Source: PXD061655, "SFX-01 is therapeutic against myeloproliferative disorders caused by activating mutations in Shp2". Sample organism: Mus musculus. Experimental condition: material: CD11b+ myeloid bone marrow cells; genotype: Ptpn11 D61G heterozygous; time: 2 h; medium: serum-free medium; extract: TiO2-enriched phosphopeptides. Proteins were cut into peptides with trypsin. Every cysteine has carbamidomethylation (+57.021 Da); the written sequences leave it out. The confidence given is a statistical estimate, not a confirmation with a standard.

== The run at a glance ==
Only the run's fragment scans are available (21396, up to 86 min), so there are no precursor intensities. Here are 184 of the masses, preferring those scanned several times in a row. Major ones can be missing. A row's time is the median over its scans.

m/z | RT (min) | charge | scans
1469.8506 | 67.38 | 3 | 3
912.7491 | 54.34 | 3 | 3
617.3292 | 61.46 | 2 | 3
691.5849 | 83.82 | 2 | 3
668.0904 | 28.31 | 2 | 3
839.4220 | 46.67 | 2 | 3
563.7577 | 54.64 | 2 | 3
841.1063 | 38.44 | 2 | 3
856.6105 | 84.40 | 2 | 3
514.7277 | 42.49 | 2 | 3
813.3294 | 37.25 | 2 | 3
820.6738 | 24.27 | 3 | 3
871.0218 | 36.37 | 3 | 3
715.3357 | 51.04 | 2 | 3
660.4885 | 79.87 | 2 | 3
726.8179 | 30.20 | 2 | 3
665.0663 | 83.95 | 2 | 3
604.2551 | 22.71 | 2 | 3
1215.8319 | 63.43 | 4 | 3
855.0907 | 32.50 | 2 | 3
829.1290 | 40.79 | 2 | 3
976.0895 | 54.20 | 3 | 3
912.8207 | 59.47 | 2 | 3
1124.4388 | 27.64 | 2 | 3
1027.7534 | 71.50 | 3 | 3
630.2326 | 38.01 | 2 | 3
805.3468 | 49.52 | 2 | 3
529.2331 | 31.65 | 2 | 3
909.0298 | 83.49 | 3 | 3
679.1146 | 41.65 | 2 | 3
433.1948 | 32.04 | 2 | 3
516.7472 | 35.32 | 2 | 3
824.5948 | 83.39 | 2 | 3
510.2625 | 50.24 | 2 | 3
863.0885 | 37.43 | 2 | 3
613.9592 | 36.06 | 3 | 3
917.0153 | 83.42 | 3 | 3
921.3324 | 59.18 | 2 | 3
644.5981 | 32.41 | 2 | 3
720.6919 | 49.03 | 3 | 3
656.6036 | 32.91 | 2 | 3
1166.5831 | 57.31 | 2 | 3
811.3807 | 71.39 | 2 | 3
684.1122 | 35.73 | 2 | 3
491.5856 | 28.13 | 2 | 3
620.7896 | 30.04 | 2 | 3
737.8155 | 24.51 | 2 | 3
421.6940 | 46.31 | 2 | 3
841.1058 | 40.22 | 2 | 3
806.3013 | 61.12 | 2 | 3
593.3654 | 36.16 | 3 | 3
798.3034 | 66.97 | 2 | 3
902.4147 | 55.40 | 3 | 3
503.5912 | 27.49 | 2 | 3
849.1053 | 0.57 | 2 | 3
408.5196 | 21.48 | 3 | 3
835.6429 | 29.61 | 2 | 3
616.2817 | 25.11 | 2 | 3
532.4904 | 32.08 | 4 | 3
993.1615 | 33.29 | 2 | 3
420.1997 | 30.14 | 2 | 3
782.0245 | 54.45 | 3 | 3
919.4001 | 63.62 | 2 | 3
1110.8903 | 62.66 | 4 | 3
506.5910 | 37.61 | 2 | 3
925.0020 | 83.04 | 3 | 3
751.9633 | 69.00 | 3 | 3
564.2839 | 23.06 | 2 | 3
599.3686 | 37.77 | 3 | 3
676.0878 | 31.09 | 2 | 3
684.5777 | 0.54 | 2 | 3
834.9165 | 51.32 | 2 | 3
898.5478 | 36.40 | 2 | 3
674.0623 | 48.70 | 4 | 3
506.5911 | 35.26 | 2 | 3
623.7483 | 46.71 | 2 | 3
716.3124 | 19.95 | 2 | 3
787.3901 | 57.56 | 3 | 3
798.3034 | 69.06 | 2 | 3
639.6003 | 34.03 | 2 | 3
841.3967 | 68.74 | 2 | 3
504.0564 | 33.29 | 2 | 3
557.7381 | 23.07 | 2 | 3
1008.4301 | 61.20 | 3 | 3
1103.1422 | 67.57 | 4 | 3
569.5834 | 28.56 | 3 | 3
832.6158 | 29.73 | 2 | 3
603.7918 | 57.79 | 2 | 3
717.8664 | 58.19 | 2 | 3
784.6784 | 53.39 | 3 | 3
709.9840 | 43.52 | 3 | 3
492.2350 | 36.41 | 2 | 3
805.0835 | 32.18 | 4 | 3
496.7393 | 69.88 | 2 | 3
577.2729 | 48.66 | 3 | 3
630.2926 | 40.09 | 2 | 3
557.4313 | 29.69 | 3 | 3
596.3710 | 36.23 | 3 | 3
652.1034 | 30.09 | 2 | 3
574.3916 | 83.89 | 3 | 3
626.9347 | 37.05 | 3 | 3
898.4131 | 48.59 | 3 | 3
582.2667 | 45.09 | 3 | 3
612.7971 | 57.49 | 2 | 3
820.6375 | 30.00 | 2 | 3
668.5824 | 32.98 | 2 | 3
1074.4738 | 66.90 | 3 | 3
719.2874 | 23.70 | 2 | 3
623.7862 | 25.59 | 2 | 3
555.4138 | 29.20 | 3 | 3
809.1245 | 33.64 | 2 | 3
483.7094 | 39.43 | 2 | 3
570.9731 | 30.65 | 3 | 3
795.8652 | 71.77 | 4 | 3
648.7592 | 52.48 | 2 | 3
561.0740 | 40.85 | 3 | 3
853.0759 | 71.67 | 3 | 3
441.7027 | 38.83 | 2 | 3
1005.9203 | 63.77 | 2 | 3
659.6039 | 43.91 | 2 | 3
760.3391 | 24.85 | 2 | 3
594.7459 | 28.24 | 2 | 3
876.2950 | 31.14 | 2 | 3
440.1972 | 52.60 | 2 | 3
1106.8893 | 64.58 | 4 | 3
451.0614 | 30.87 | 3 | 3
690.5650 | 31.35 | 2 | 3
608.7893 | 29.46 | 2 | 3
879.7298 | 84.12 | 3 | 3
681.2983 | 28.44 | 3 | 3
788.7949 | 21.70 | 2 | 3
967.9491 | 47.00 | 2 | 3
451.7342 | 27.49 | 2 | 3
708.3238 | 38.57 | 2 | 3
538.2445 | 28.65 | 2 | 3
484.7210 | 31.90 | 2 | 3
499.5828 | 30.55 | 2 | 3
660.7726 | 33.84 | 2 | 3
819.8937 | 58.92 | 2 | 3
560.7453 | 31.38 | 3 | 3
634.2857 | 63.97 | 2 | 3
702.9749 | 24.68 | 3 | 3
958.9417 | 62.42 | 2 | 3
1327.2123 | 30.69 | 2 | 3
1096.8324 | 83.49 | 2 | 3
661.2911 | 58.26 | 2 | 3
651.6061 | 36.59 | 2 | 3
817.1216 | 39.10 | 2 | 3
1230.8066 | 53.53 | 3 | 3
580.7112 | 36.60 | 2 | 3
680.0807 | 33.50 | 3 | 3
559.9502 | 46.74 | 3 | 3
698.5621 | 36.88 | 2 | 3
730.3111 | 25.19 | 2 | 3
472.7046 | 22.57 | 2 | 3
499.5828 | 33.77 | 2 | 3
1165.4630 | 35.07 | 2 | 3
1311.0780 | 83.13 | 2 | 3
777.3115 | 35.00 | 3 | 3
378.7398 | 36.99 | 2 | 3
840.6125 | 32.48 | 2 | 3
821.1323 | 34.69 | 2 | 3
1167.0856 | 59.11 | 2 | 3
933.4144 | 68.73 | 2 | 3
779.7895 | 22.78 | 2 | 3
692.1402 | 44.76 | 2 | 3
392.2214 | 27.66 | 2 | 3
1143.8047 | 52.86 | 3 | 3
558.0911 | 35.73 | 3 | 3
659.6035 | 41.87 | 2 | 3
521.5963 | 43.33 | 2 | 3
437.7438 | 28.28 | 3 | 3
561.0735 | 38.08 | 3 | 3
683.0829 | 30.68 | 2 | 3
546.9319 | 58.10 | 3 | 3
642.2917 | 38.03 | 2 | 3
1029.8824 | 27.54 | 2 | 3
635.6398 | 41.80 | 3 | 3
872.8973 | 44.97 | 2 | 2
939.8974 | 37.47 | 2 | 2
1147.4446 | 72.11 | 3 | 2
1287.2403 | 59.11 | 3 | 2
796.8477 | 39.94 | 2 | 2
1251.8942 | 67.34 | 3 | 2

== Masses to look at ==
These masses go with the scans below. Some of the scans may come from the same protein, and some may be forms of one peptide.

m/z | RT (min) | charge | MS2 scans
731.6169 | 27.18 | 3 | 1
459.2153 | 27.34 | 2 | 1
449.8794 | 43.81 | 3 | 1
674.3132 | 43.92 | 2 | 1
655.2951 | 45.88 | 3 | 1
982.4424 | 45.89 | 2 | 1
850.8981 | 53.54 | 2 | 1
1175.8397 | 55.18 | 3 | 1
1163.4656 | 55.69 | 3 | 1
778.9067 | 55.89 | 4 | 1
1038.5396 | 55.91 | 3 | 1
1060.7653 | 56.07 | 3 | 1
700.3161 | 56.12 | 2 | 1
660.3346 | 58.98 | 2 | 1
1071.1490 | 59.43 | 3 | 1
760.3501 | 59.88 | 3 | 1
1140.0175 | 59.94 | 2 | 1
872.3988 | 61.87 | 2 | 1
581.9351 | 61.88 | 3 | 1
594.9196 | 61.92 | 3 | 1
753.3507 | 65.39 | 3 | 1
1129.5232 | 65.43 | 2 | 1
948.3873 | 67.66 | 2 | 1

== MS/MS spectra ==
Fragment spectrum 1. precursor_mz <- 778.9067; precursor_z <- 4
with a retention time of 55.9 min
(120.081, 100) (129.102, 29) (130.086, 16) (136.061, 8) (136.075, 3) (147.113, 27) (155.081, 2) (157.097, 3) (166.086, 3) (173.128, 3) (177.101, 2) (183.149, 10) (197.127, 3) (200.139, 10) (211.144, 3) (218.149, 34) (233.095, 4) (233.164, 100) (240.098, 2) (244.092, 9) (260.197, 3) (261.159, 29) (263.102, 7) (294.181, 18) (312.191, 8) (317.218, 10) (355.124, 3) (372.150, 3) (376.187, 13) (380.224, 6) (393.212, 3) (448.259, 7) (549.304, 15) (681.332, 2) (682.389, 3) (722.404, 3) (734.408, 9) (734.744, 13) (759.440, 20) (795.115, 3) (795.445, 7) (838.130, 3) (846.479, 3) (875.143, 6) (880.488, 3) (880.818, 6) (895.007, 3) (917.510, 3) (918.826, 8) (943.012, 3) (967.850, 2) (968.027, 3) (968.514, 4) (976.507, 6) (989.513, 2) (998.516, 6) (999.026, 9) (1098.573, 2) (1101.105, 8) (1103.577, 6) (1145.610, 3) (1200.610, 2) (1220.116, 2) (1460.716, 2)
Labelled peaks:
147.113 → y1
218.149 → y2
317.218 → y3
448.259 → y4
549.304 → y5
759.440 → y7
380.224 → y7 2+
846.479 → y8
917.510 → y9
1103.577 → y11
1200.610 → y12
1101.105 → y21 2+
734.408 → y21 3+
261.159 → b2
376.187 → b3
989.513 → b27 3+
129.102 → y1-H2O
130.086 → y1-NH3
200.139 → y2-H2O
880.488 → y17-H2O 2+
233.164 → a2
155.081 → int(PG)
183.149 → int(PI-CO)
197.127 → int(VP)
211.144 → int(PI)
233.095 → int(TM)
244.092 → int(DQ)
263.102 → int(FD)
294.181 → int(PIT-H2O)
312.191 → int(PIT)
372.150 → int(DQQ)
120.081 → F immonium
734.744 → y21 3+ M+1
Proposed peptide: LFDQQLS(ph)PGLRPRPQVPGEASPITMVAK (90%)

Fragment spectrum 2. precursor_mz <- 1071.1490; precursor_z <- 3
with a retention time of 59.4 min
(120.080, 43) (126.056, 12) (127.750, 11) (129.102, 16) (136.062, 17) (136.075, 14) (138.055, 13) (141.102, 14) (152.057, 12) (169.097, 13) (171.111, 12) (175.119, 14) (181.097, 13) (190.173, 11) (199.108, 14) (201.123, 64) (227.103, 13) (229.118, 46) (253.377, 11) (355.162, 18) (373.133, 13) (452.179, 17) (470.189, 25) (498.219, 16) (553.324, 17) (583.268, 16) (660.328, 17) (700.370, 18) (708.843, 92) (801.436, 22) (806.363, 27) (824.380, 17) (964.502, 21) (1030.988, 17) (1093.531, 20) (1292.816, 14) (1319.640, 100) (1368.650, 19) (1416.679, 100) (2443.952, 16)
Labelled peaks:
175.119 → y1
553.324 → y4
801.436 → y6
964.502 → y7
1093.531 → y8
1319.640 → y10
660.328 → y10 2+
1416.679 → y11
708.843 → y11 2+
1030.988 → y17 2+
229.118 → b2
583.268 → b6
201.123 → a2
141.102 → int(PA-CO)
169.097 → int(PA)
171.111 → int(LG)
181.097 → int(PT-H2O)
199.108 → int(PT)
227.103 → int(EP)
355.162 → int(EPAG)
373.133 → int(AGED)
470.189 → int(PAGED)
498.219 → int(PPTSD)
120.080 → F immonium
136.075 → Y immonium
Proposed peptide: VEPAGEDLGTT(ph)PPTSDFPPEEYTFQHLR as its M+1 isotope (70%); alternatively VEPAGEDLGT(ph)TPPTSDFPPEEYTFQHLR as its M+1 isotope (20%)
The peaks do not settle the modification site.

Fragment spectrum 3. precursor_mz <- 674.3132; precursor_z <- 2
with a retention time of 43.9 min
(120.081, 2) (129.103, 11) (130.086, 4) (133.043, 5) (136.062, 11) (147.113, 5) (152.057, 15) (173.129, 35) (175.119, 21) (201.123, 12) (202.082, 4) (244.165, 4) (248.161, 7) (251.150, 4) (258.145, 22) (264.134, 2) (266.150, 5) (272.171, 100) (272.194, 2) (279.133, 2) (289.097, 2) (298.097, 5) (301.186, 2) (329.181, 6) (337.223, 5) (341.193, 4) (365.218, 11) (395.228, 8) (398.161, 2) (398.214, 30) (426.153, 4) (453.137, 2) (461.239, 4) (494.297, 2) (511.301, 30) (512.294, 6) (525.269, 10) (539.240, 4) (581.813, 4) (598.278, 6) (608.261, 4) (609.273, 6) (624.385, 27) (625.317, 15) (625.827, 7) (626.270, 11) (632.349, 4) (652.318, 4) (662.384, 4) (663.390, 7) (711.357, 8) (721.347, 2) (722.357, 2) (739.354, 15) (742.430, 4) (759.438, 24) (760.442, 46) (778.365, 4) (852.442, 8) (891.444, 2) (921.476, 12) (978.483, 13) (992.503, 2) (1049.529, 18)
Labelled peaks:
175.119 → y1
272.171 → y2
609.273 → y5
722.357 → y6
201.123 → b2
258.145 → b3
329.181 → b4
626.270 → b6
739.354 → b7
852.442 → b8
341.193 → y3-H3PO4
398.214 → y4-H3PO4
511.301 → y5-H3PO4
624.385 → y6-H3PO4
921.476 → y8-H3PO4
461.239 → y8-H3PO4 2+
992.503 → y9-H3PO4
1049.529 → y10-H3PO4
525.269 → y10-H3PO4 2+
581.813 → y11-H3PO4 2+
608.261 → b6-H2O
721.347 → b7-H2O
891.444 → b9-H2O
978.483 → b10-H3PO4
173.129 → a2
301.186 → a4
598.278 → a6
711.357 → a7
251.150 → int(HL)
289.097 → int(GAC)
298.097 → int(CH)
426.153 → int(GACH)
133.043 → C(cam) immonium
Proposed peptide: SLGACHLLGS(ph)PR (99%)

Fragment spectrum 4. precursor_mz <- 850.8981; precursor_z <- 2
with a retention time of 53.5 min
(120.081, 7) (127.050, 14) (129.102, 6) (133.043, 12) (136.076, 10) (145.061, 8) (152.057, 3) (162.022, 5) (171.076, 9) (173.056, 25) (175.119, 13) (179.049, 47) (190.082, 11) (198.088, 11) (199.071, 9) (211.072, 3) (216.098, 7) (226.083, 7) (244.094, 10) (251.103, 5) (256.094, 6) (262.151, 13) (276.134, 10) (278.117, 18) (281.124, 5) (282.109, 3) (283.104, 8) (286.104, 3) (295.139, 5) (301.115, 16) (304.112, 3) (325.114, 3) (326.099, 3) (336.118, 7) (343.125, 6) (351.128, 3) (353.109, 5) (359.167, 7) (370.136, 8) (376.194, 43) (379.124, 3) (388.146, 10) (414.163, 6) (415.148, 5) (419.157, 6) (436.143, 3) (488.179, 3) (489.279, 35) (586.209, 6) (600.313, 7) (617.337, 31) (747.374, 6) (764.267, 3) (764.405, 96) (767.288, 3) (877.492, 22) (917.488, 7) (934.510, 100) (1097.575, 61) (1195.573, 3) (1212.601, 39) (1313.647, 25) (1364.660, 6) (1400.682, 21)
Labelled peaks:
175.119 → y1
262.151 → y2
376.194 → y3
489.279 → y4
617.337 → y5
764.405 → y6
877.492 → y7
934.510 → y8
1097.575 → y9
1212.601 → y10
1313.647 → y11
1400.682 → y12
173.056 → b2
301.115 → b3
388.146 → b4
767.288 → b7
359.167 → y3-NH3
600.313 → y5-NH3
747.374 → y6-NH3
917.488 → y8-NH3
1195.573 → y10-NH3
283.104 → b3-H2O
370.136 → b4-H2O
586.209 → b6-H2O
145.061 → a2
198.088 → int(QS-H2O)
216.098 → int(QS)
244.094 → int(DQ)
276.134 → int(FQ)
286.104 → int(STD-H2O)
304.112 → int(STD)
336.118 → int(DYG)
120.081 → F immonium
136.076 → Y immonium
Proposed peptide: GDQSTDYGIFQINSR (99%)

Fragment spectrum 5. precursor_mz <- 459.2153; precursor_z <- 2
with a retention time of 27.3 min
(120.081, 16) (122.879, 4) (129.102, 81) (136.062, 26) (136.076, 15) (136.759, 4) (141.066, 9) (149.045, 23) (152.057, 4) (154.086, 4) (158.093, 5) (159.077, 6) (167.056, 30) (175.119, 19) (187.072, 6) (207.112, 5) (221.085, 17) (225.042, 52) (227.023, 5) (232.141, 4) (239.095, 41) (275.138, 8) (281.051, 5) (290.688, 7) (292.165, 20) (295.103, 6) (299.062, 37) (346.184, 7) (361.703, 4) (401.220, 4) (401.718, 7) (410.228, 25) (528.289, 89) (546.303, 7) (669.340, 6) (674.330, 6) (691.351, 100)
Labelled peaks:
175.119 → y1
232.141 → y2
346.184 → y3
292.165 → b2
158.093 → y1-NH3
528.289 → y5-H3PO4
691.351 → y6-H3PO4
275.138 → b2-NH3
410.228 → parent-H3PO4 2+
136.076 → Y immonium
Proposed peptide: KYS(ph)LNGR (98%)

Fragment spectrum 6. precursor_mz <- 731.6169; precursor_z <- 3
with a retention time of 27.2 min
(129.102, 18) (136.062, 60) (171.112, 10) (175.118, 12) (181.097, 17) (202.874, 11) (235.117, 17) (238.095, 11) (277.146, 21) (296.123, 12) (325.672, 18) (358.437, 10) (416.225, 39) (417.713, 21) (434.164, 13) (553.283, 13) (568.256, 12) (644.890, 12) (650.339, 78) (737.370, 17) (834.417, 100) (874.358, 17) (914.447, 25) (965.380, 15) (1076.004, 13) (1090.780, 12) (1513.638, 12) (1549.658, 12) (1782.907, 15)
Labelled peaks:
175.118 → y1
416.225 → y4
553.283 → y5
277.146 → y5 2+
650.339 → y6
325.672 → y6 2+
737.370 → y7
834.417 → y8
417.713 → y8 2+
296.123 → b3
181.097 → a2
235.117 → int(PH)
Proposed peptide: (pyro)-QPSCS(ph)PHHS(ph)PTPSPHGSPR (45%); alternatively (pyro)-QPSCSPHHS(ph)PT(ph)PSPHGSPR (20%); alternatively (pyro)-QPSCS(ph)PHHSPT(ph)PSPHGSPR (20%)
The peaks do not settle the modification site.

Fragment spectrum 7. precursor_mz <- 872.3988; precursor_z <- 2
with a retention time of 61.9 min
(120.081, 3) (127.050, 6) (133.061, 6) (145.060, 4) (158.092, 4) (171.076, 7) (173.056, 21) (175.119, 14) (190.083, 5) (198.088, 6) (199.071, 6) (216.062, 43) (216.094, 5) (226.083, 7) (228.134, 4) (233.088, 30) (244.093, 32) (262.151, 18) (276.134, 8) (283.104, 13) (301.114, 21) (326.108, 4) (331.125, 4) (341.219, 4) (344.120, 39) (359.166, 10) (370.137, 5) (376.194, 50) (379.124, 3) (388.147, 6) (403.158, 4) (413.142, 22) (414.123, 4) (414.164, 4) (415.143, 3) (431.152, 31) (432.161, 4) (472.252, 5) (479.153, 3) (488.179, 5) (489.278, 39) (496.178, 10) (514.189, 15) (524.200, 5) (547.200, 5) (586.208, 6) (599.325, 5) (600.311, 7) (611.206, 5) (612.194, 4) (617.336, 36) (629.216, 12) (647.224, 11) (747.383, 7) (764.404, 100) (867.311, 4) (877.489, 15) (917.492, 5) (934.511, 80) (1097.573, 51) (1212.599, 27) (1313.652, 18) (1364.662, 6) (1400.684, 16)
Relative to scan 4, the neutral mass is about 43.00 Da heavier. The peaks in common include scan 4's y5, y6, y7, y8, y9, y10, y11 and y12. Moved by the same mass: that scan's b2 to 216.062, b3 to 344.120, b4 to 431.152.
Labelled peaks:
175.119 → y1
262.151 → y2
376.194 → y3
489.278 → y4
617.336 → y5
764.404 → y6
877.489 → y7
934.511 → y8
1097.573 → y9
1212.599 → y10
1313.652 → y11
1400.684 → y12
216.062 → b2
344.120 → b3
431.152 → b4
647.224 → b6
867.311 → b8
158.092 → y1-NH3
359.166 → y3-NH3
472.252 → y4-NH3
599.325 → y5-H2O
600.311 → y5-NH3
747.383 → y6-NH3
917.492 → y8-NH3
326.108 → b3-H2O
413.142 → b4-H2O
414.123 → b4-NH3
514.189 → b5-H2O
629.216 → b6-H2O
403.158 → a4
228.134 → int(IN)
244.093 → int(DQ)
276.134 → int(FQ)
331.125 → int(DQS)
120.081 → F immonium
Proposed peptide: (carb)-GDQSTDYGIFQINSR (90%)

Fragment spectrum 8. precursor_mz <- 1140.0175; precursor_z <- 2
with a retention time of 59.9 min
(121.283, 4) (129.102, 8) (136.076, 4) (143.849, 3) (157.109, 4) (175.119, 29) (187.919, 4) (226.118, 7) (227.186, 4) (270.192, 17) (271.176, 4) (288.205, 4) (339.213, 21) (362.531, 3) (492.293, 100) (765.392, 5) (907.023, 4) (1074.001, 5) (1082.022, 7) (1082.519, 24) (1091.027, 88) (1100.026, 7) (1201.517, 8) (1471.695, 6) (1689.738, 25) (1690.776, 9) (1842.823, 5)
Labelled peaks:
175.119 → y1
288.205 → y2
492.293 → y4
765.392 → y7
1842.823 → y17
270.192 → b2
157.109 → y1-H2O
271.176 → y2-NH3
339.213 → b3-H3PO4
1689.738 → b16-H3PO4
1091.027 → parent-H3PO4 2+
Proposed peptide: RLS(ph)GSNLCSSSWVSADGFLR (70%); alternatively RLSGSNLCS(ph)SSWVSADGFLR (5%)
The peaks do not settle the modification site.

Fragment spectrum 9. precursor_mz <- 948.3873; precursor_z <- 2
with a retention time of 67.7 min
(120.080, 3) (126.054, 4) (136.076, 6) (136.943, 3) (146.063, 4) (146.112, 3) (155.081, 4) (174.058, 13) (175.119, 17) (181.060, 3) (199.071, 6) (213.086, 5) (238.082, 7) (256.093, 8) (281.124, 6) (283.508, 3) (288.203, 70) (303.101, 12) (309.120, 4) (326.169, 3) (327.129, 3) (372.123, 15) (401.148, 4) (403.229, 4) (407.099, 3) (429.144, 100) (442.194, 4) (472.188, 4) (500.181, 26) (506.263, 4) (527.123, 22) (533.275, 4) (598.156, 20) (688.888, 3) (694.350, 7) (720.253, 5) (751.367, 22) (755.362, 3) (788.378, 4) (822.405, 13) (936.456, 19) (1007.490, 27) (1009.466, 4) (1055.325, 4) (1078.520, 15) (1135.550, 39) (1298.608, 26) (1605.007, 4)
Labelled peaks:
175.119 → y1
288.203 → y2
403.229 → y3
694.350 → y6
751.367 → y7
822.405 → y8
936.456 → y9
1007.490 → y10
1078.520 → y11
1135.550 → y12
1298.608 → y13
174.058 → b1
303.101 → b2
527.123 → b4
598.156 → b5
533.275 → y4-NH3
372.123 → b3-H3PO4
429.144 → b4-H3PO4
500.181 → b5-H3PO4
146.063 → a1
120.080 → F immonium
136.076 → Y immonium
Proposed peptide: (ac)-MES(ph)GAYGAANAGGSFDLR (99%)

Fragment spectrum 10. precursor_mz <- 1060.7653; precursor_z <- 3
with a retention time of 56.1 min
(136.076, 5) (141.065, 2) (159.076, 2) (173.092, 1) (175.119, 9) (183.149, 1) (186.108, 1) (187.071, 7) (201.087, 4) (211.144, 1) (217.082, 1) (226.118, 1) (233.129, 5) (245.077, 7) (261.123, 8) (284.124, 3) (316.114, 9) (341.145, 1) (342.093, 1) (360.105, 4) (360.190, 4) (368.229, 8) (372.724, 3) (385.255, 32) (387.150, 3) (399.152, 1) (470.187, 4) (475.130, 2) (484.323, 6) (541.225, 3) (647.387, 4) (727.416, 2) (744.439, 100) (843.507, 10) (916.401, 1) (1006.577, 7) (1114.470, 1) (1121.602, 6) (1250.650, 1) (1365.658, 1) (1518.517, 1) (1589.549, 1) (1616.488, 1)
Labelled peaks:
175.119 → y1
385.255 → y3
484.323 → y4
647.387 → y5
744.439 → y6
372.724 → y6 2+
843.507 → y7
1006.577 → y8
1121.602 → y9
1250.650 → y10
1365.658 → y11
187.071 → b2
316.114 → b3
387.150 → b4
368.229 → y3-NH3
727.416 → y6-NH3
470.187 → b5-H2O
541.225 → b6-H2O
1114.470 → b12-H3PO4
159.076 → a2
173.092 → int(AT)
183.149 → int(PL-CO)
201.087 → int(EA)
211.144 → int(PL)
217.082 → int(DE-CO)
233.129 → int(PY-CO)
245.077 → int(DE)
261.123 → int(PY)
342.093 → int(DED-H2O)
360.105 → int(DED)
360.190 → int(YVP)
475.130 → int(DEDD)
136.076 → Y immonium
Proposed peptide: ADEATAGGSRS(ph)EDEDEDDEDYVPYVPLR (65%); alternatively ADEATAGGS(ph)RSEDEDEDDEDYVPYVPLR (20%); alternatively ADEAT(ph)AGGSRSEDEDEDDEDYVPYVPLR (10%)
The peaks do not settle the modification site.

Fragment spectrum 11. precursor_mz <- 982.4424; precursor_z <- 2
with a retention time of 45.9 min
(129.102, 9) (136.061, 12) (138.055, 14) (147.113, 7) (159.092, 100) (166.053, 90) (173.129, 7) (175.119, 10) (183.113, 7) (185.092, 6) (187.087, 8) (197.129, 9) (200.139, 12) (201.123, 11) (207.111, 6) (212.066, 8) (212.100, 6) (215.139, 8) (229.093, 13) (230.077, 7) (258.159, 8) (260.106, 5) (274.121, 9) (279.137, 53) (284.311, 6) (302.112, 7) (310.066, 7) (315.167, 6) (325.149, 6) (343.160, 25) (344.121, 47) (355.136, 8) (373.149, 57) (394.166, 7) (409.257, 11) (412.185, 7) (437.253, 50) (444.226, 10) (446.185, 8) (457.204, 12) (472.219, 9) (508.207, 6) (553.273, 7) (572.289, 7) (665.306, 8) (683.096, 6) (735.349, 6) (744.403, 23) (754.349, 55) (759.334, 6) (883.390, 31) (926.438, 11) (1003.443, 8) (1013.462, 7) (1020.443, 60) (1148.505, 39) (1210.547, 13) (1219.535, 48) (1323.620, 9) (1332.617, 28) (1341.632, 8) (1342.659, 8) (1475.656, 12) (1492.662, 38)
Labelled peaks:
175.119 → y1
553.273 → y4
754.349 → y6
883.390 → y7
1020.443 → y8
1148.505 → y9
1219.535 → y10
1332.617 → y11
1492.662 → y12
373.149 → b3
472.219 → b4
1210.547 → b10
258.159 → y2-H2O
355.136 → b3-H2O
444.226 → a4
260.106 → int(VC)
274.121 → int(CL)
302.112 → int(DW)
446.185 → int(WVC)
159.092 → W immonium
Proposed peptide: ADWVCLAQHESNYNTR (99%)

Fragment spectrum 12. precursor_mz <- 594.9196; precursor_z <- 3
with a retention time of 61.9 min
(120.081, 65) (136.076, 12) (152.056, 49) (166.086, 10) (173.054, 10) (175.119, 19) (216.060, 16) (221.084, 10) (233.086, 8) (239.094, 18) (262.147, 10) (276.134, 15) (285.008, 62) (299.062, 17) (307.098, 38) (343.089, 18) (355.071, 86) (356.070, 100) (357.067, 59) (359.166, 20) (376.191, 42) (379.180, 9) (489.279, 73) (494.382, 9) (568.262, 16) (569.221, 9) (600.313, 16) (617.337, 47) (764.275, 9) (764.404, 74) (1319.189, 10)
Labelled peaks:
175.119 → y1
262.147 → y2
376.191 → y3
489.279 → y4
617.337 → y5
764.404 → y6
173.054 → b2
359.166 → y3-NH3
600.313 → y5-NH3
276.134 → int(FQ)
120.081 → F immonium
136.076 → Y immonium
Proposed peptide: GDQ(deam)S(ph)TDYGIFQINSR as its M+1 isotope (80%); alternatively GDQS(ph)TDYGIFQINSR as its M+2 isotope (5%)
The extra dalton could be deamidation or an isotope peak.

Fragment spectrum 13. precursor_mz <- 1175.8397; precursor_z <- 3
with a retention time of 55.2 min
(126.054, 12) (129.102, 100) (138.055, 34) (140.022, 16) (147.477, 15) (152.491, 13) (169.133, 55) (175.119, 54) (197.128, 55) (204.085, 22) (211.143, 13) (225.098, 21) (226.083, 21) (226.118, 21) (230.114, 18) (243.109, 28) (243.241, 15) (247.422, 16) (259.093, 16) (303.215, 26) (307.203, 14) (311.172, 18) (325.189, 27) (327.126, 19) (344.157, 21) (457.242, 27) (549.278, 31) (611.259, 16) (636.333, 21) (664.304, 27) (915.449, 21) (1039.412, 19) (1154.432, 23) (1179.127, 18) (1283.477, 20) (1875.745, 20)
Labelled peaks:
175.119 → y1
549.278 → y4
664.304 → y5
1039.412 → y8
1154.432 → y9
1283.477 → y10
457.242 → b4
197.128 → b2-H2O
325.189 → b3-H2O
636.333 → b6-NH3
915.449 → b18-H3PO4 2+
311.172 → int(NPV)
344.157 → int(TQN)
Proposed peptide: ITQNPVINGNVTLSDGHS(ph)NAEEDMEDDTSWR as its M+1 isotope (45%); alternatively ITQNPVINGNVTLS(ph)DGHSNAEEDMEDDTSWR as its M+1 isotope (30%); alternatively ITQNPVINGNVT(ph)LSDGHSNAEEDMEDDTSWR as its M+1 isotope (10%)
The peaks do not settle the modification site.

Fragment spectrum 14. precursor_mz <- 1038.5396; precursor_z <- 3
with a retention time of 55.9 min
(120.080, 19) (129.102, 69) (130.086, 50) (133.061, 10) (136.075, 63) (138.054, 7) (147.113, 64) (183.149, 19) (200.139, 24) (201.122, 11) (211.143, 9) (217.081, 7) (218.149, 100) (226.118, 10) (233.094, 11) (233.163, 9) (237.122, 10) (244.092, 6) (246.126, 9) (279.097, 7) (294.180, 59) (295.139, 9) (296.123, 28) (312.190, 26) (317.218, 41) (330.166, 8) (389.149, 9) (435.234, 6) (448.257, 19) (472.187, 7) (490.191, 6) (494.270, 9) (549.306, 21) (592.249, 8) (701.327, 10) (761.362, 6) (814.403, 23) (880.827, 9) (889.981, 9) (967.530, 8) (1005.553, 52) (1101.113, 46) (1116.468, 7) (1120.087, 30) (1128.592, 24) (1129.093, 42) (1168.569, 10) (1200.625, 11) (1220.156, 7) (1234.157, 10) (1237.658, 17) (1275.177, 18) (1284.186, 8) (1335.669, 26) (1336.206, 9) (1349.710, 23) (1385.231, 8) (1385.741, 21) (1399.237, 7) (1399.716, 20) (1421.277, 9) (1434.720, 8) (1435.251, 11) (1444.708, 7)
Labelled peaks:
147.113 → y1
218.149 → y2
317.218 → y3
448.257 → y4
549.306 → y5
1200.625 → y12
967.530 → y18 2+
1101.113 → y21 2+
129.102 → y1-H2O
130.086 → y1-NH3
200.139 → y2-H2O
201.122 → y2-NH3
814.403 → b7-H3PO4
1237.658 → b11-H3PO4
1128.592 → b21-H3PO4 2+
1168.569 → b21-H2O 2+
1284.186 → b24-H3PO4 2+
1349.710 → b25-H3PO4 2+
1399.237 → b26-H3PO4 2+
233.163 → a2
1005.553 → parent-H3PO4 3+
183.149 → int(PI-CO)
211.143 → int(PI)
226.118 → int(PQ)
233.094 → int(TM)
244.092 → int(DQ)
294.180 → int(PIT-H2O)
312.190 → int(PIT)
120.080 → F immonium
1129.093 → b21-H3PO4 2+ M+1
Proposed peptide: LFDQQLS(ph)PGLRPRPQVPGEASPITMVAK as its M+1 isotope (90%)

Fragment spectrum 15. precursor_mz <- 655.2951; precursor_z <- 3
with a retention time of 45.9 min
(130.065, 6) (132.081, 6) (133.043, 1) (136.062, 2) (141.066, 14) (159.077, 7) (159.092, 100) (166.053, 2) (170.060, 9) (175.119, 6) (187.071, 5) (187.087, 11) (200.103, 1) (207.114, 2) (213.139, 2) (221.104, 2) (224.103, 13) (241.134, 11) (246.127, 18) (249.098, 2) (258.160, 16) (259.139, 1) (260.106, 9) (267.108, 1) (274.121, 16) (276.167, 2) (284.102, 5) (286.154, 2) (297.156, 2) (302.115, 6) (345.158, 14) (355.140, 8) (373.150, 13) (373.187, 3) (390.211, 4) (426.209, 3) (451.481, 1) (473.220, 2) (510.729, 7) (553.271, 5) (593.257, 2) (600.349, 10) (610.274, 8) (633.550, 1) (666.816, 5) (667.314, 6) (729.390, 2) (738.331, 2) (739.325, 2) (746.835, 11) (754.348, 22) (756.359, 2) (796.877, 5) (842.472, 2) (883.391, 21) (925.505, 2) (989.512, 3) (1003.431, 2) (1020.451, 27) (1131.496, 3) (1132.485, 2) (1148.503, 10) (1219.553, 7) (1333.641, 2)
Same neutral mass as scan 11, at another charge and at about the same time. Recurring here: scan 11's b3, y1, y4, y6, y7, y8, y9 and y10.
Labelled peaks:
175.119 → y1
276.167 → y2
390.211 → y3
553.271 → y4
667.314 → y5
754.348 → y6
883.391 → y7
1020.451 → y8
510.729 → y8 2+
1148.503 → y9
1219.553 → y10
610.274 → y10 2+
666.816 → y11 2+
746.835 → y12 2+
187.071 → b2
373.150 → b3
258.160 → y2-H2O
259.139 → y2-NH3
373.187 → y3-NH3
1003.431 → y8-NH3
1131.496 → y9-NH3
355.140 → b3-H2O
159.077 → a2
345.158 → a3
200.103 → int(AQ)
246.127 → int(CL-CO)
249.098 → int(HE-H2O)
260.106 → int(VC)
267.108 → int(HE)
274.121 → int(CL)
286.154 → int(WV)
302.115 → int(DW)
473.220 → int(CLAQ)
133.043 → C(cam) immonium
159.092 → W immonium
Proposed peptide: ADWVCLAQHESNYNTR (99%)

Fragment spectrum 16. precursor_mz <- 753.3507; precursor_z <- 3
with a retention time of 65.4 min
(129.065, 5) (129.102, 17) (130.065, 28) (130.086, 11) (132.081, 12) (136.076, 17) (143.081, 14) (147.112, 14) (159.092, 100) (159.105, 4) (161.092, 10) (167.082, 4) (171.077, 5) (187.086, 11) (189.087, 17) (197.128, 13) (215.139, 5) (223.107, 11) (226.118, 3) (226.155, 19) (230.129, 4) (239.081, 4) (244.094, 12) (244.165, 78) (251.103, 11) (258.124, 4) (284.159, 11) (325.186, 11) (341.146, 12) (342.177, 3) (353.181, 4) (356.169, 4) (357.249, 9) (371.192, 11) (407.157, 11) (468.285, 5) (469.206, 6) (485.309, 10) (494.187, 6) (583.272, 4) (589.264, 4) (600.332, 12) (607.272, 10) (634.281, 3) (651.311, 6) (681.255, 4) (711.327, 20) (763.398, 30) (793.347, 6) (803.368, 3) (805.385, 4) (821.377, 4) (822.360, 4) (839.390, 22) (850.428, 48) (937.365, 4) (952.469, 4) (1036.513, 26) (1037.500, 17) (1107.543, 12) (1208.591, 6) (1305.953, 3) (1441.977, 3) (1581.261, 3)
Labelled peaks:
147.112 → y1
244.165 → y2
357.249 → y3
485.309 → y4
600.332 → y5
763.398 → y6
850.428 → y7
1036.513 → y8
1107.543 → y9
1208.591 → y10
189.087 → b2
681.255 → b6
937.365 → b8
129.102 → y1-H2O
130.086 → y1-NH3
226.155 → y2-H2O
468.285 → y4-NH3
171.077 → b2-H2O
284.159 → b3-H2O
371.192 → b4-H3PO4
583.272 → b6-H3PO4
711.327 → b7-H3PO4
839.390 → b8-H3PO4
952.469 → b9-H3PO4
161.092 → a2
197.128 → int(TL-H2O)
215.139 → int(TL)
223.107 → int(SY-CO)
230.129 → int(AW-CO)
244.094 → int(DQ)
251.103 → int(SY)
258.124 → int(AW)
341.146 → int(PDQ)
407.157 → int(YDQ)
469.206 → int(PDQQ)
494.187 → int(SYDQ)
136.076 → Y immonium
159.092 → W immonium
Proposed peptide: STLS(ph)PDQQLTAWSYDQLPK (95%)

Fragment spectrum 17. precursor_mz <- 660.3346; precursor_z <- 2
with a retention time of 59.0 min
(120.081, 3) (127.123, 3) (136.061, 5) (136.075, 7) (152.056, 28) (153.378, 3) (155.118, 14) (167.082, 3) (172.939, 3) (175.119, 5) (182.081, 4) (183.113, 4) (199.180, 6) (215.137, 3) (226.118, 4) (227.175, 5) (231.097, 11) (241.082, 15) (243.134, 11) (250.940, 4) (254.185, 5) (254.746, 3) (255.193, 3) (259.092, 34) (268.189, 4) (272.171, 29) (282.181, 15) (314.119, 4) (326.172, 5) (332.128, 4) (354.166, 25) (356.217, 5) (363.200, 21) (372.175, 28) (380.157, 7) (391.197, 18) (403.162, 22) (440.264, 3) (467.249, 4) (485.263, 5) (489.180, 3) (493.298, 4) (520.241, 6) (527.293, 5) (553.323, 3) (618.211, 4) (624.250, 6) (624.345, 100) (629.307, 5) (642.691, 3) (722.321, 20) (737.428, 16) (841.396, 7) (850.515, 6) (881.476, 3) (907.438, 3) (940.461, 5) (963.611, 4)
Labelled peaks:
175.119 → y1
272.171 → y2
722.321 → y6
259.092 → b2
372.175 → b3
485.263 → b4
440.264 → y4-H3PO4
527.293 → y5-H3PO4
624.345 → y6-H3PO4
737.428 → y7-H3PO4
850.515 → y8-H3PO4
241.082 → b2-H2O
354.166 → b3-H2O
467.249 → b4-H2O
231.097 → a2
199.180 → int(LL-CO)
215.137 → int(EL-CO)
227.175 → int(LL)
243.134 → int(EL)
356.217 → int(ELL)
Proposed peptide: EELLLPSVS(ph)PR (85%); alternatively EELLLPS(ph)VSPR (15%)
The peaks do not settle the modification site.

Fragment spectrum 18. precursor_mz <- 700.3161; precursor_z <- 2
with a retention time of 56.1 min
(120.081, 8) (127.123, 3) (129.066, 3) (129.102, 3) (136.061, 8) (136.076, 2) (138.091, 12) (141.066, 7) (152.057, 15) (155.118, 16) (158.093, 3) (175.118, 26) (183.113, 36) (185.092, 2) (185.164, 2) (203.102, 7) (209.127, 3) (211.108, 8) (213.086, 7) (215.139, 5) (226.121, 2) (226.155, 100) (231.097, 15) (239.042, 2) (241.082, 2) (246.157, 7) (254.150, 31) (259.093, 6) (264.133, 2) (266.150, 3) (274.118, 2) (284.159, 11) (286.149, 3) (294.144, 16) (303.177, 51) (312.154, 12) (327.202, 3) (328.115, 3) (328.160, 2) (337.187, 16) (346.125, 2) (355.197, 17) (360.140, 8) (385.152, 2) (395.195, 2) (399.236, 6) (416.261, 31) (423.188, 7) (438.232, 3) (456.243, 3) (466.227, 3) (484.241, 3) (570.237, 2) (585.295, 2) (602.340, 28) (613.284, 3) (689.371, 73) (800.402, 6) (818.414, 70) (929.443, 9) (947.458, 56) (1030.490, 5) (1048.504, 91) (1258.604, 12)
Labelled peaks:
175.118 → y1
246.157 → y2
303.177 → y3
416.261 → y4
602.340 → y5
689.371 → y6
818.414 → y7
947.458 → y8
1048.504 → y9
239.042 → b2
158.093 → y1-NH3
286.149 → y3-NH3
399.236 → y4-NH3
800.402 → y7-H2O
929.443 → y8-H2O
1030.490 → y9-H2O
141.066 → b2-H3PO4
254.150 → b3-H3PO4
355.197 → b4-H3PO4
484.241 → b5-H3PO4
613.284 → b6-H3PO4
129.066 → int(GA)
203.102 → int(TE-CO)
213.086 → int(TE-H2O)
215.139 → int(IT)
231.097 → int(TE)
241.082 → int(EE-H2O)
259.093 → int(EE)
274.118 → int(SW)
328.115 → int(EES-H2O)
346.125 → int(EES)
360.140 → int(TEE)
Proposed peptide: AS(ph)ITEESWLGAR (99%)

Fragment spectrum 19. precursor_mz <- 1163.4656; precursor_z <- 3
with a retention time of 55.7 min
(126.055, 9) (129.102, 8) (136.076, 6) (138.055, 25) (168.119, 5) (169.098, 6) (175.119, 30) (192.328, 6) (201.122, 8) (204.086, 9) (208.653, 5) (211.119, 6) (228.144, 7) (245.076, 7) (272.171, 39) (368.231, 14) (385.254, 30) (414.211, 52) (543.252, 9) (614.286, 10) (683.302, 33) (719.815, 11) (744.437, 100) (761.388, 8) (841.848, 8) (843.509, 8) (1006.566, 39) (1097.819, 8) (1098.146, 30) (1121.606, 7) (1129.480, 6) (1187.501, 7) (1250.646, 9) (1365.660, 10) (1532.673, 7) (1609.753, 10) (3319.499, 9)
Labelled peaks:
175.119 → y1
385.254 → y3
744.437 → y6
843.509 → y7
1006.566 → y8
1121.606 → y9
1250.646 → y10
1365.660 → y11
1609.753 → y13
228.144 → b2
414.211 → b4
543.252 → b5
614.286 → b6
368.231 → y3-NH3
211.119 → b2-NH3
245.076 → int(DE)
136.076 → Y immonium
Proposed peptide: ARADEATAGGS(ph)RS(ph)EDEDEDDEDYVPYVPLR as its M+1 isotope (45%); alternatively ARADEAT(ph)AGGSRS(ph)EDEDEDDEDYVPYVPLR as its M+1 isotope (25%); alternatively ARADEAT(ph)AGGS(ph)RSEDEDEDDEDYVPYVPLR as its M+1 isotope (25%)
The peaks do not settle the modification site.

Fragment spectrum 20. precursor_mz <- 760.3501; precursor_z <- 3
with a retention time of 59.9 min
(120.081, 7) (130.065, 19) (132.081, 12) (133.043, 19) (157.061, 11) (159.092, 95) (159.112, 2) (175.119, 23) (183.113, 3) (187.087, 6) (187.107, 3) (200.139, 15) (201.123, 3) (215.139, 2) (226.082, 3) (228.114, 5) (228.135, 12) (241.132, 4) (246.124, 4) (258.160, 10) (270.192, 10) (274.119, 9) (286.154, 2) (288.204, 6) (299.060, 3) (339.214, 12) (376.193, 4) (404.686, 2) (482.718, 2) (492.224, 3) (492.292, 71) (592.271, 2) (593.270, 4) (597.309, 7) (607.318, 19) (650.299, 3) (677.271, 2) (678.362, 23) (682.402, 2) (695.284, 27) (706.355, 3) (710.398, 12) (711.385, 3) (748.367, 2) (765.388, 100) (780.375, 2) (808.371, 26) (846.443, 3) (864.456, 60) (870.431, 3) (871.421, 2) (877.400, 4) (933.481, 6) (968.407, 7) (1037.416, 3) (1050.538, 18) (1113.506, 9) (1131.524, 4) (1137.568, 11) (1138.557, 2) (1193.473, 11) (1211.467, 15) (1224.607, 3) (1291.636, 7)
Labelled peaks:
175.119 → y1
288.204 → y2
492.292 → y4
607.318 → y5
678.362 → y6
765.388 → y7
864.456 → y8
1050.538 → y9
1137.568 → y10
1224.607 → y11
270.192 → b2
695.284 → b6
808.371 → b7
404.686 → b7 2+
968.407 → b8
748.367 → y7-NH3
846.443 → y8-H2O
339.214 → b3-H3PO4
597.309 → b6-H3PO4
677.271 → b6-H2O
710.398 → b7-H3PO4
870.431 → b8-H3PO4
1037.416 → b9-H2O
1131.524 → b11-H3PO4
780.375 → a7
159.112 → int(VS-CO)
187.107 → int(VS)
200.139 → int(NL-CO)
228.135 → int(NL)
246.124 → int(SW-CO)
258.160 → int(WV-CO)
274.119 → int(SW)
286.154 → int(WV)
120.081 → F immonium
133.043 → C(cam) immonium
159.092 → W immonium
Proposed peptide: RLS(ph)GSNLCSSSWVSADGFLR (80%); alternatively RLSGS(ph)NLCSSSWVSADGFLR (15%)
The peaks do not settle the modification site.

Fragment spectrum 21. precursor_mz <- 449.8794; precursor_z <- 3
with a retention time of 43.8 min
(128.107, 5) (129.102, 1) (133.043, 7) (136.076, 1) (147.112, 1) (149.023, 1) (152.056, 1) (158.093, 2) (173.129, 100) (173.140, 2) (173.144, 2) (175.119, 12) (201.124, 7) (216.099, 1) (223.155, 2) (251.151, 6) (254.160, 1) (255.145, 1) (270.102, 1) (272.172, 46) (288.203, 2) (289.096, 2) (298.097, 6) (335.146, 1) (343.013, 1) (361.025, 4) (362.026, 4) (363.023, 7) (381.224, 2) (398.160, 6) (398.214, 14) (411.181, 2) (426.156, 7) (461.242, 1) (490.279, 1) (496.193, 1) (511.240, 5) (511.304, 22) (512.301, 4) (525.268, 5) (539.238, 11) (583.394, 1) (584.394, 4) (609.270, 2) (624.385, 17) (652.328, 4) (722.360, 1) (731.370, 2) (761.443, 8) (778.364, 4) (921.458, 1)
Same neutral mass as scan 3, at another charge and at about the same time. Recurring here: scan 3's b2, y1, y2, y5 and y6.
Labelled peaks:
175.119 → y1
272.172 → y2
496.193 → y4
609.270 → y5
722.360 → y6
201.124 → b2
158.093 → y1-NH3
254.160 → y2-H2O
255.145 → y2-NH3
398.214 → y4-H3PO4
511.304 → y5-H3PO4
624.385 → y6-H3PO4
761.443 → y7-H3PO4
381.224 → y7-H3PO4 2+
461.242 → y8-H3PO4 2+
525.268 → y10-H3PO4 2+
173.129 → a2
223.155 → int(HL-CO)
251.151 → int(HL)
270.102 → int(CH-CO)
289.096 → int(GAC)
298.097 → int(CH)
411.181 → int(CHL)
426.156 → int(GACH)
133.043 → C(cam) immonium
Proposed peptide: SLGACHLLGS(ph)PR (99%)

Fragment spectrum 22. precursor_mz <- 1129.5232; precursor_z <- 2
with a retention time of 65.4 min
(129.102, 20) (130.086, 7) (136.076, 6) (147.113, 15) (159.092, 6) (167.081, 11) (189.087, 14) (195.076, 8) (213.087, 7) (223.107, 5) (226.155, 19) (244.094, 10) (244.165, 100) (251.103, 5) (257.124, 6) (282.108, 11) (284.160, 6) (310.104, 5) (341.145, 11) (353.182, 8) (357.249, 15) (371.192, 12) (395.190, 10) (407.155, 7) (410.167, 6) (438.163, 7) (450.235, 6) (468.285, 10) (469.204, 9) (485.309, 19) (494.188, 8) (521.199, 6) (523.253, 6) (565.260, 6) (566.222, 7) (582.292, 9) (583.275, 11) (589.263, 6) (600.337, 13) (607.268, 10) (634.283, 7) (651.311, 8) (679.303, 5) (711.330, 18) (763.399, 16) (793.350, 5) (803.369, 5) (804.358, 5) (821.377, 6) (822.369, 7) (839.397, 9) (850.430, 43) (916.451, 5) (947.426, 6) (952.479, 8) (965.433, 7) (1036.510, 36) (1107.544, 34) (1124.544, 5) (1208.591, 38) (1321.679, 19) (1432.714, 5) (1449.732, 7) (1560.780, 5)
The same neutral mass as scan 16, in a different charge state and at about the same time. The peaks in common include that scan's y3, y4, y5, y6, y7, y8, y9 and y10.
Labelled peaks:
147.113 → y1
244.165 → y2
357.249 → y3
485.309 → y4
600.337 → y5
763.399 → y6
850.430 → y7
1036.510 → y8
1107.544 → y9
1208.591 → y10
1321.679 → y11
1449.732 → y12
189.087 → b2
566.222 → b5
129.102 → y1-H2O
130.086 → y1-NH3
226.155 → y2-H2O
468.285 → y4-NH3
1432.714 → y12-NH3
1560.780 → y13-NH3
284.160 → b3-H2O
371.192 → b4-H3PO4
583.275 → b6-H3PO4
711.330 → b7-H3PO4
839.397 → b8-H3PO4
952.479 → b9-H3PO4
213.087 → int(PD)
223.107 → int(SY-CO)
244.094 → int(DQ)
251.103 → int(SY)
257.124 → int(QQ)
341.145 → int(PDQ)
407.155 → int(YDQ)
469.204 → int(PDQQ)
494.188 → int(SYDQ)
582.292 → int(PDQQL)
136.076 → Y immonium
159.092 → W immonium
Proposed peptide: STLS(ph)PDQQLTAWSYDQLPK (99%)

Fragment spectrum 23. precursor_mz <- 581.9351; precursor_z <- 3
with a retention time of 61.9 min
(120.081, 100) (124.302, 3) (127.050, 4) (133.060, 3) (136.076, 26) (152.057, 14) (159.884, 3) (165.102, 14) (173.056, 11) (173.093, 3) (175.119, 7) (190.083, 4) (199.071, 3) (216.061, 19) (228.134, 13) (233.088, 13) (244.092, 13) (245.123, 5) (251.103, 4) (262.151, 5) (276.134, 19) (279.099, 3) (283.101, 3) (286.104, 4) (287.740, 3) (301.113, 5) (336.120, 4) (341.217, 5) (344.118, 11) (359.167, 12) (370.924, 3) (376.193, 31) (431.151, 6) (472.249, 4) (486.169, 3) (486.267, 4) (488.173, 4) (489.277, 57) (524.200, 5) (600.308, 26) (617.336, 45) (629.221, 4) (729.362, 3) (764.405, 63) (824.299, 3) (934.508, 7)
The same neutral mass as scan 7, at another charge and at about the same time. Recurring here: scan 7's b4, y1, y2, y3, y4, y5, y6 and y8.
Labelled peaks:
175.119 → y1
262.151 → y2
376.193 → y3
489.277 → y4
617.336 → y5
764.405 → y6
934.508 → y8
216.061 → b2
344.118 → b3
431.151 → b4
245.123 → y2-NH3
359.167 → y3-NH3
472.249 → y4-NH3
600.308 → y5-NH3
629.221 → b6-H2O
228.134 → int(IN)
244.092 → int(DQ)
251.103 → int(DY-CO)
276.134 → int(FQ)
279.099 → int(DY)
336.120 → int(DYG)
120.081 → F immonium
136.076 → Y immonium
Proposed peptide: (carb)-GDQSTDYGIFQINSR (85%)

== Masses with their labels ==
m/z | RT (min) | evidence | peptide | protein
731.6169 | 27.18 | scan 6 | (pyro)-QPSCS(ph)PHHS(ph)PTPSPHGSPR (site uncertain) | Nfatc1
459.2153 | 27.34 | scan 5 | KYS(ph)LNGR | Nfatc1
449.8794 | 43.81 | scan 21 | SLGACHLLGS(ph)PR | Nfatc1
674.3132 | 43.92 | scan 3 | SLGACHLLGS(ph)PR | Nfatc1
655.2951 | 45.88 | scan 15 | ADWVCLAQHESNYNTR | Lyz2 (or a close relative)
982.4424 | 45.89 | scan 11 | ADWVCLAQHESNYNTR | Lyz2 (or a close relative)
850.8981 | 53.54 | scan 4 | GDQSTDYGIFQINSR | Lyz2
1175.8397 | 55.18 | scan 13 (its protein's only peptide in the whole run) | ITQNPVINGNVTLSDGHS(ph)NAEEDMEDDTSWR as its M+1 isotope (site uncertain) | Usp7 (rests on one peptide)
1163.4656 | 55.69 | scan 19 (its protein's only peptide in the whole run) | ARADEATAGGS(ph)RS(ph)EDEDEDDEDYVPYVPLR as its M+1 isotope (site uncertain) | Ddx41 (rests on one peptide)
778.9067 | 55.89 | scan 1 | LFDQQLS(ph)PGLRPRPQVPGEASPITMVAK | Inpp5d
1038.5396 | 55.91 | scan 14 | LFDQQLS(ph)PGLRPRPQVPGEASPITMVAK as its M+1 isotope | Inpp5d
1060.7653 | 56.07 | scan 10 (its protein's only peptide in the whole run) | ADEATAGGSRS(ph)EDEDEDDEDYVPYVPLR (site uncertain) | Ddx41 (rests on one peptide)
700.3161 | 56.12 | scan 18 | AS(ph)ITEESWLGAR | Nfatc1
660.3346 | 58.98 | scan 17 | EELLLPSVS(ph)PR (site uncertain) | Arap1
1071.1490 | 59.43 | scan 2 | VEPAGEDLGTT(ph)PPTSDFPPEEYTFQHLR as its M+1 isotope (site uncertain) | Nfatc1
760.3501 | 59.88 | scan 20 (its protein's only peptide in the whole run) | RLS(ph)GSNLCSSSWVSADGFLR (site uncertain) | Prpf40a (rests on one peptide)
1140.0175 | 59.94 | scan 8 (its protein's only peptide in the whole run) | RLS(ph)GSNLCSSSWVSADGFLR (uncertain) | Prpf40a, if the peptide is right (rests on one peptide)
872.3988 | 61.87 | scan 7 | (carb)-GDQSTDYGIFQINSR | Lyz2
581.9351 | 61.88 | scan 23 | (carb)-GDQSTDYGIFQINSR | Lyz2
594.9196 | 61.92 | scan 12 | GDQ(deam)S(ph)TDYGIFQINSR as its M+1 isotope (uncertain) | Lyz2
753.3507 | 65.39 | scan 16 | STLS(ph)PDQQLTAWSYDQLPK | Inpp5d
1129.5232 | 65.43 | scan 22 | STLS(ph)PDQQLTAWSYDQLPK | Inpp5d
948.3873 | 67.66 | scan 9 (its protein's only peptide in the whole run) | (ac)-MES(ph)GAYGAANAGGSFDLR | Syngr2 (rests on one peptide)

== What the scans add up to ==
- Scans 1, 14, 16 and 22: 2 peptides of Phosphatidylinositol 3,4,5-trisphosphate 5-phosphatase 1 (Inpp5d, Q9ES52). These scans cover residues 240-267 and 932-950 of its 1191 residues.
- Scans 2, 3, 5, 6, 18 and 21: 5 peptides of Nuclear factor of activated T-cells, cytoplasmic 1 (Nfatc1, O88942). These scans cover residues 226-237, 246-257, 269-294 and 352-379 of its 717 residues.
- Scans 4, 7, 11, 12, 15 and 23: 2 peptides of Lysozyme C-2 (Lyz2, P08905). These scans cover residues 44-59 and 66-80 of its 148 residues. 1 of the peptides could also come from a close relative.
- Scans 10 and 19: 2 peptides of Probable ATP-dependent RNA helicase DDX41 (Ddx41, Q91VN6). These scans cover residues 11-40 of its 622 residues.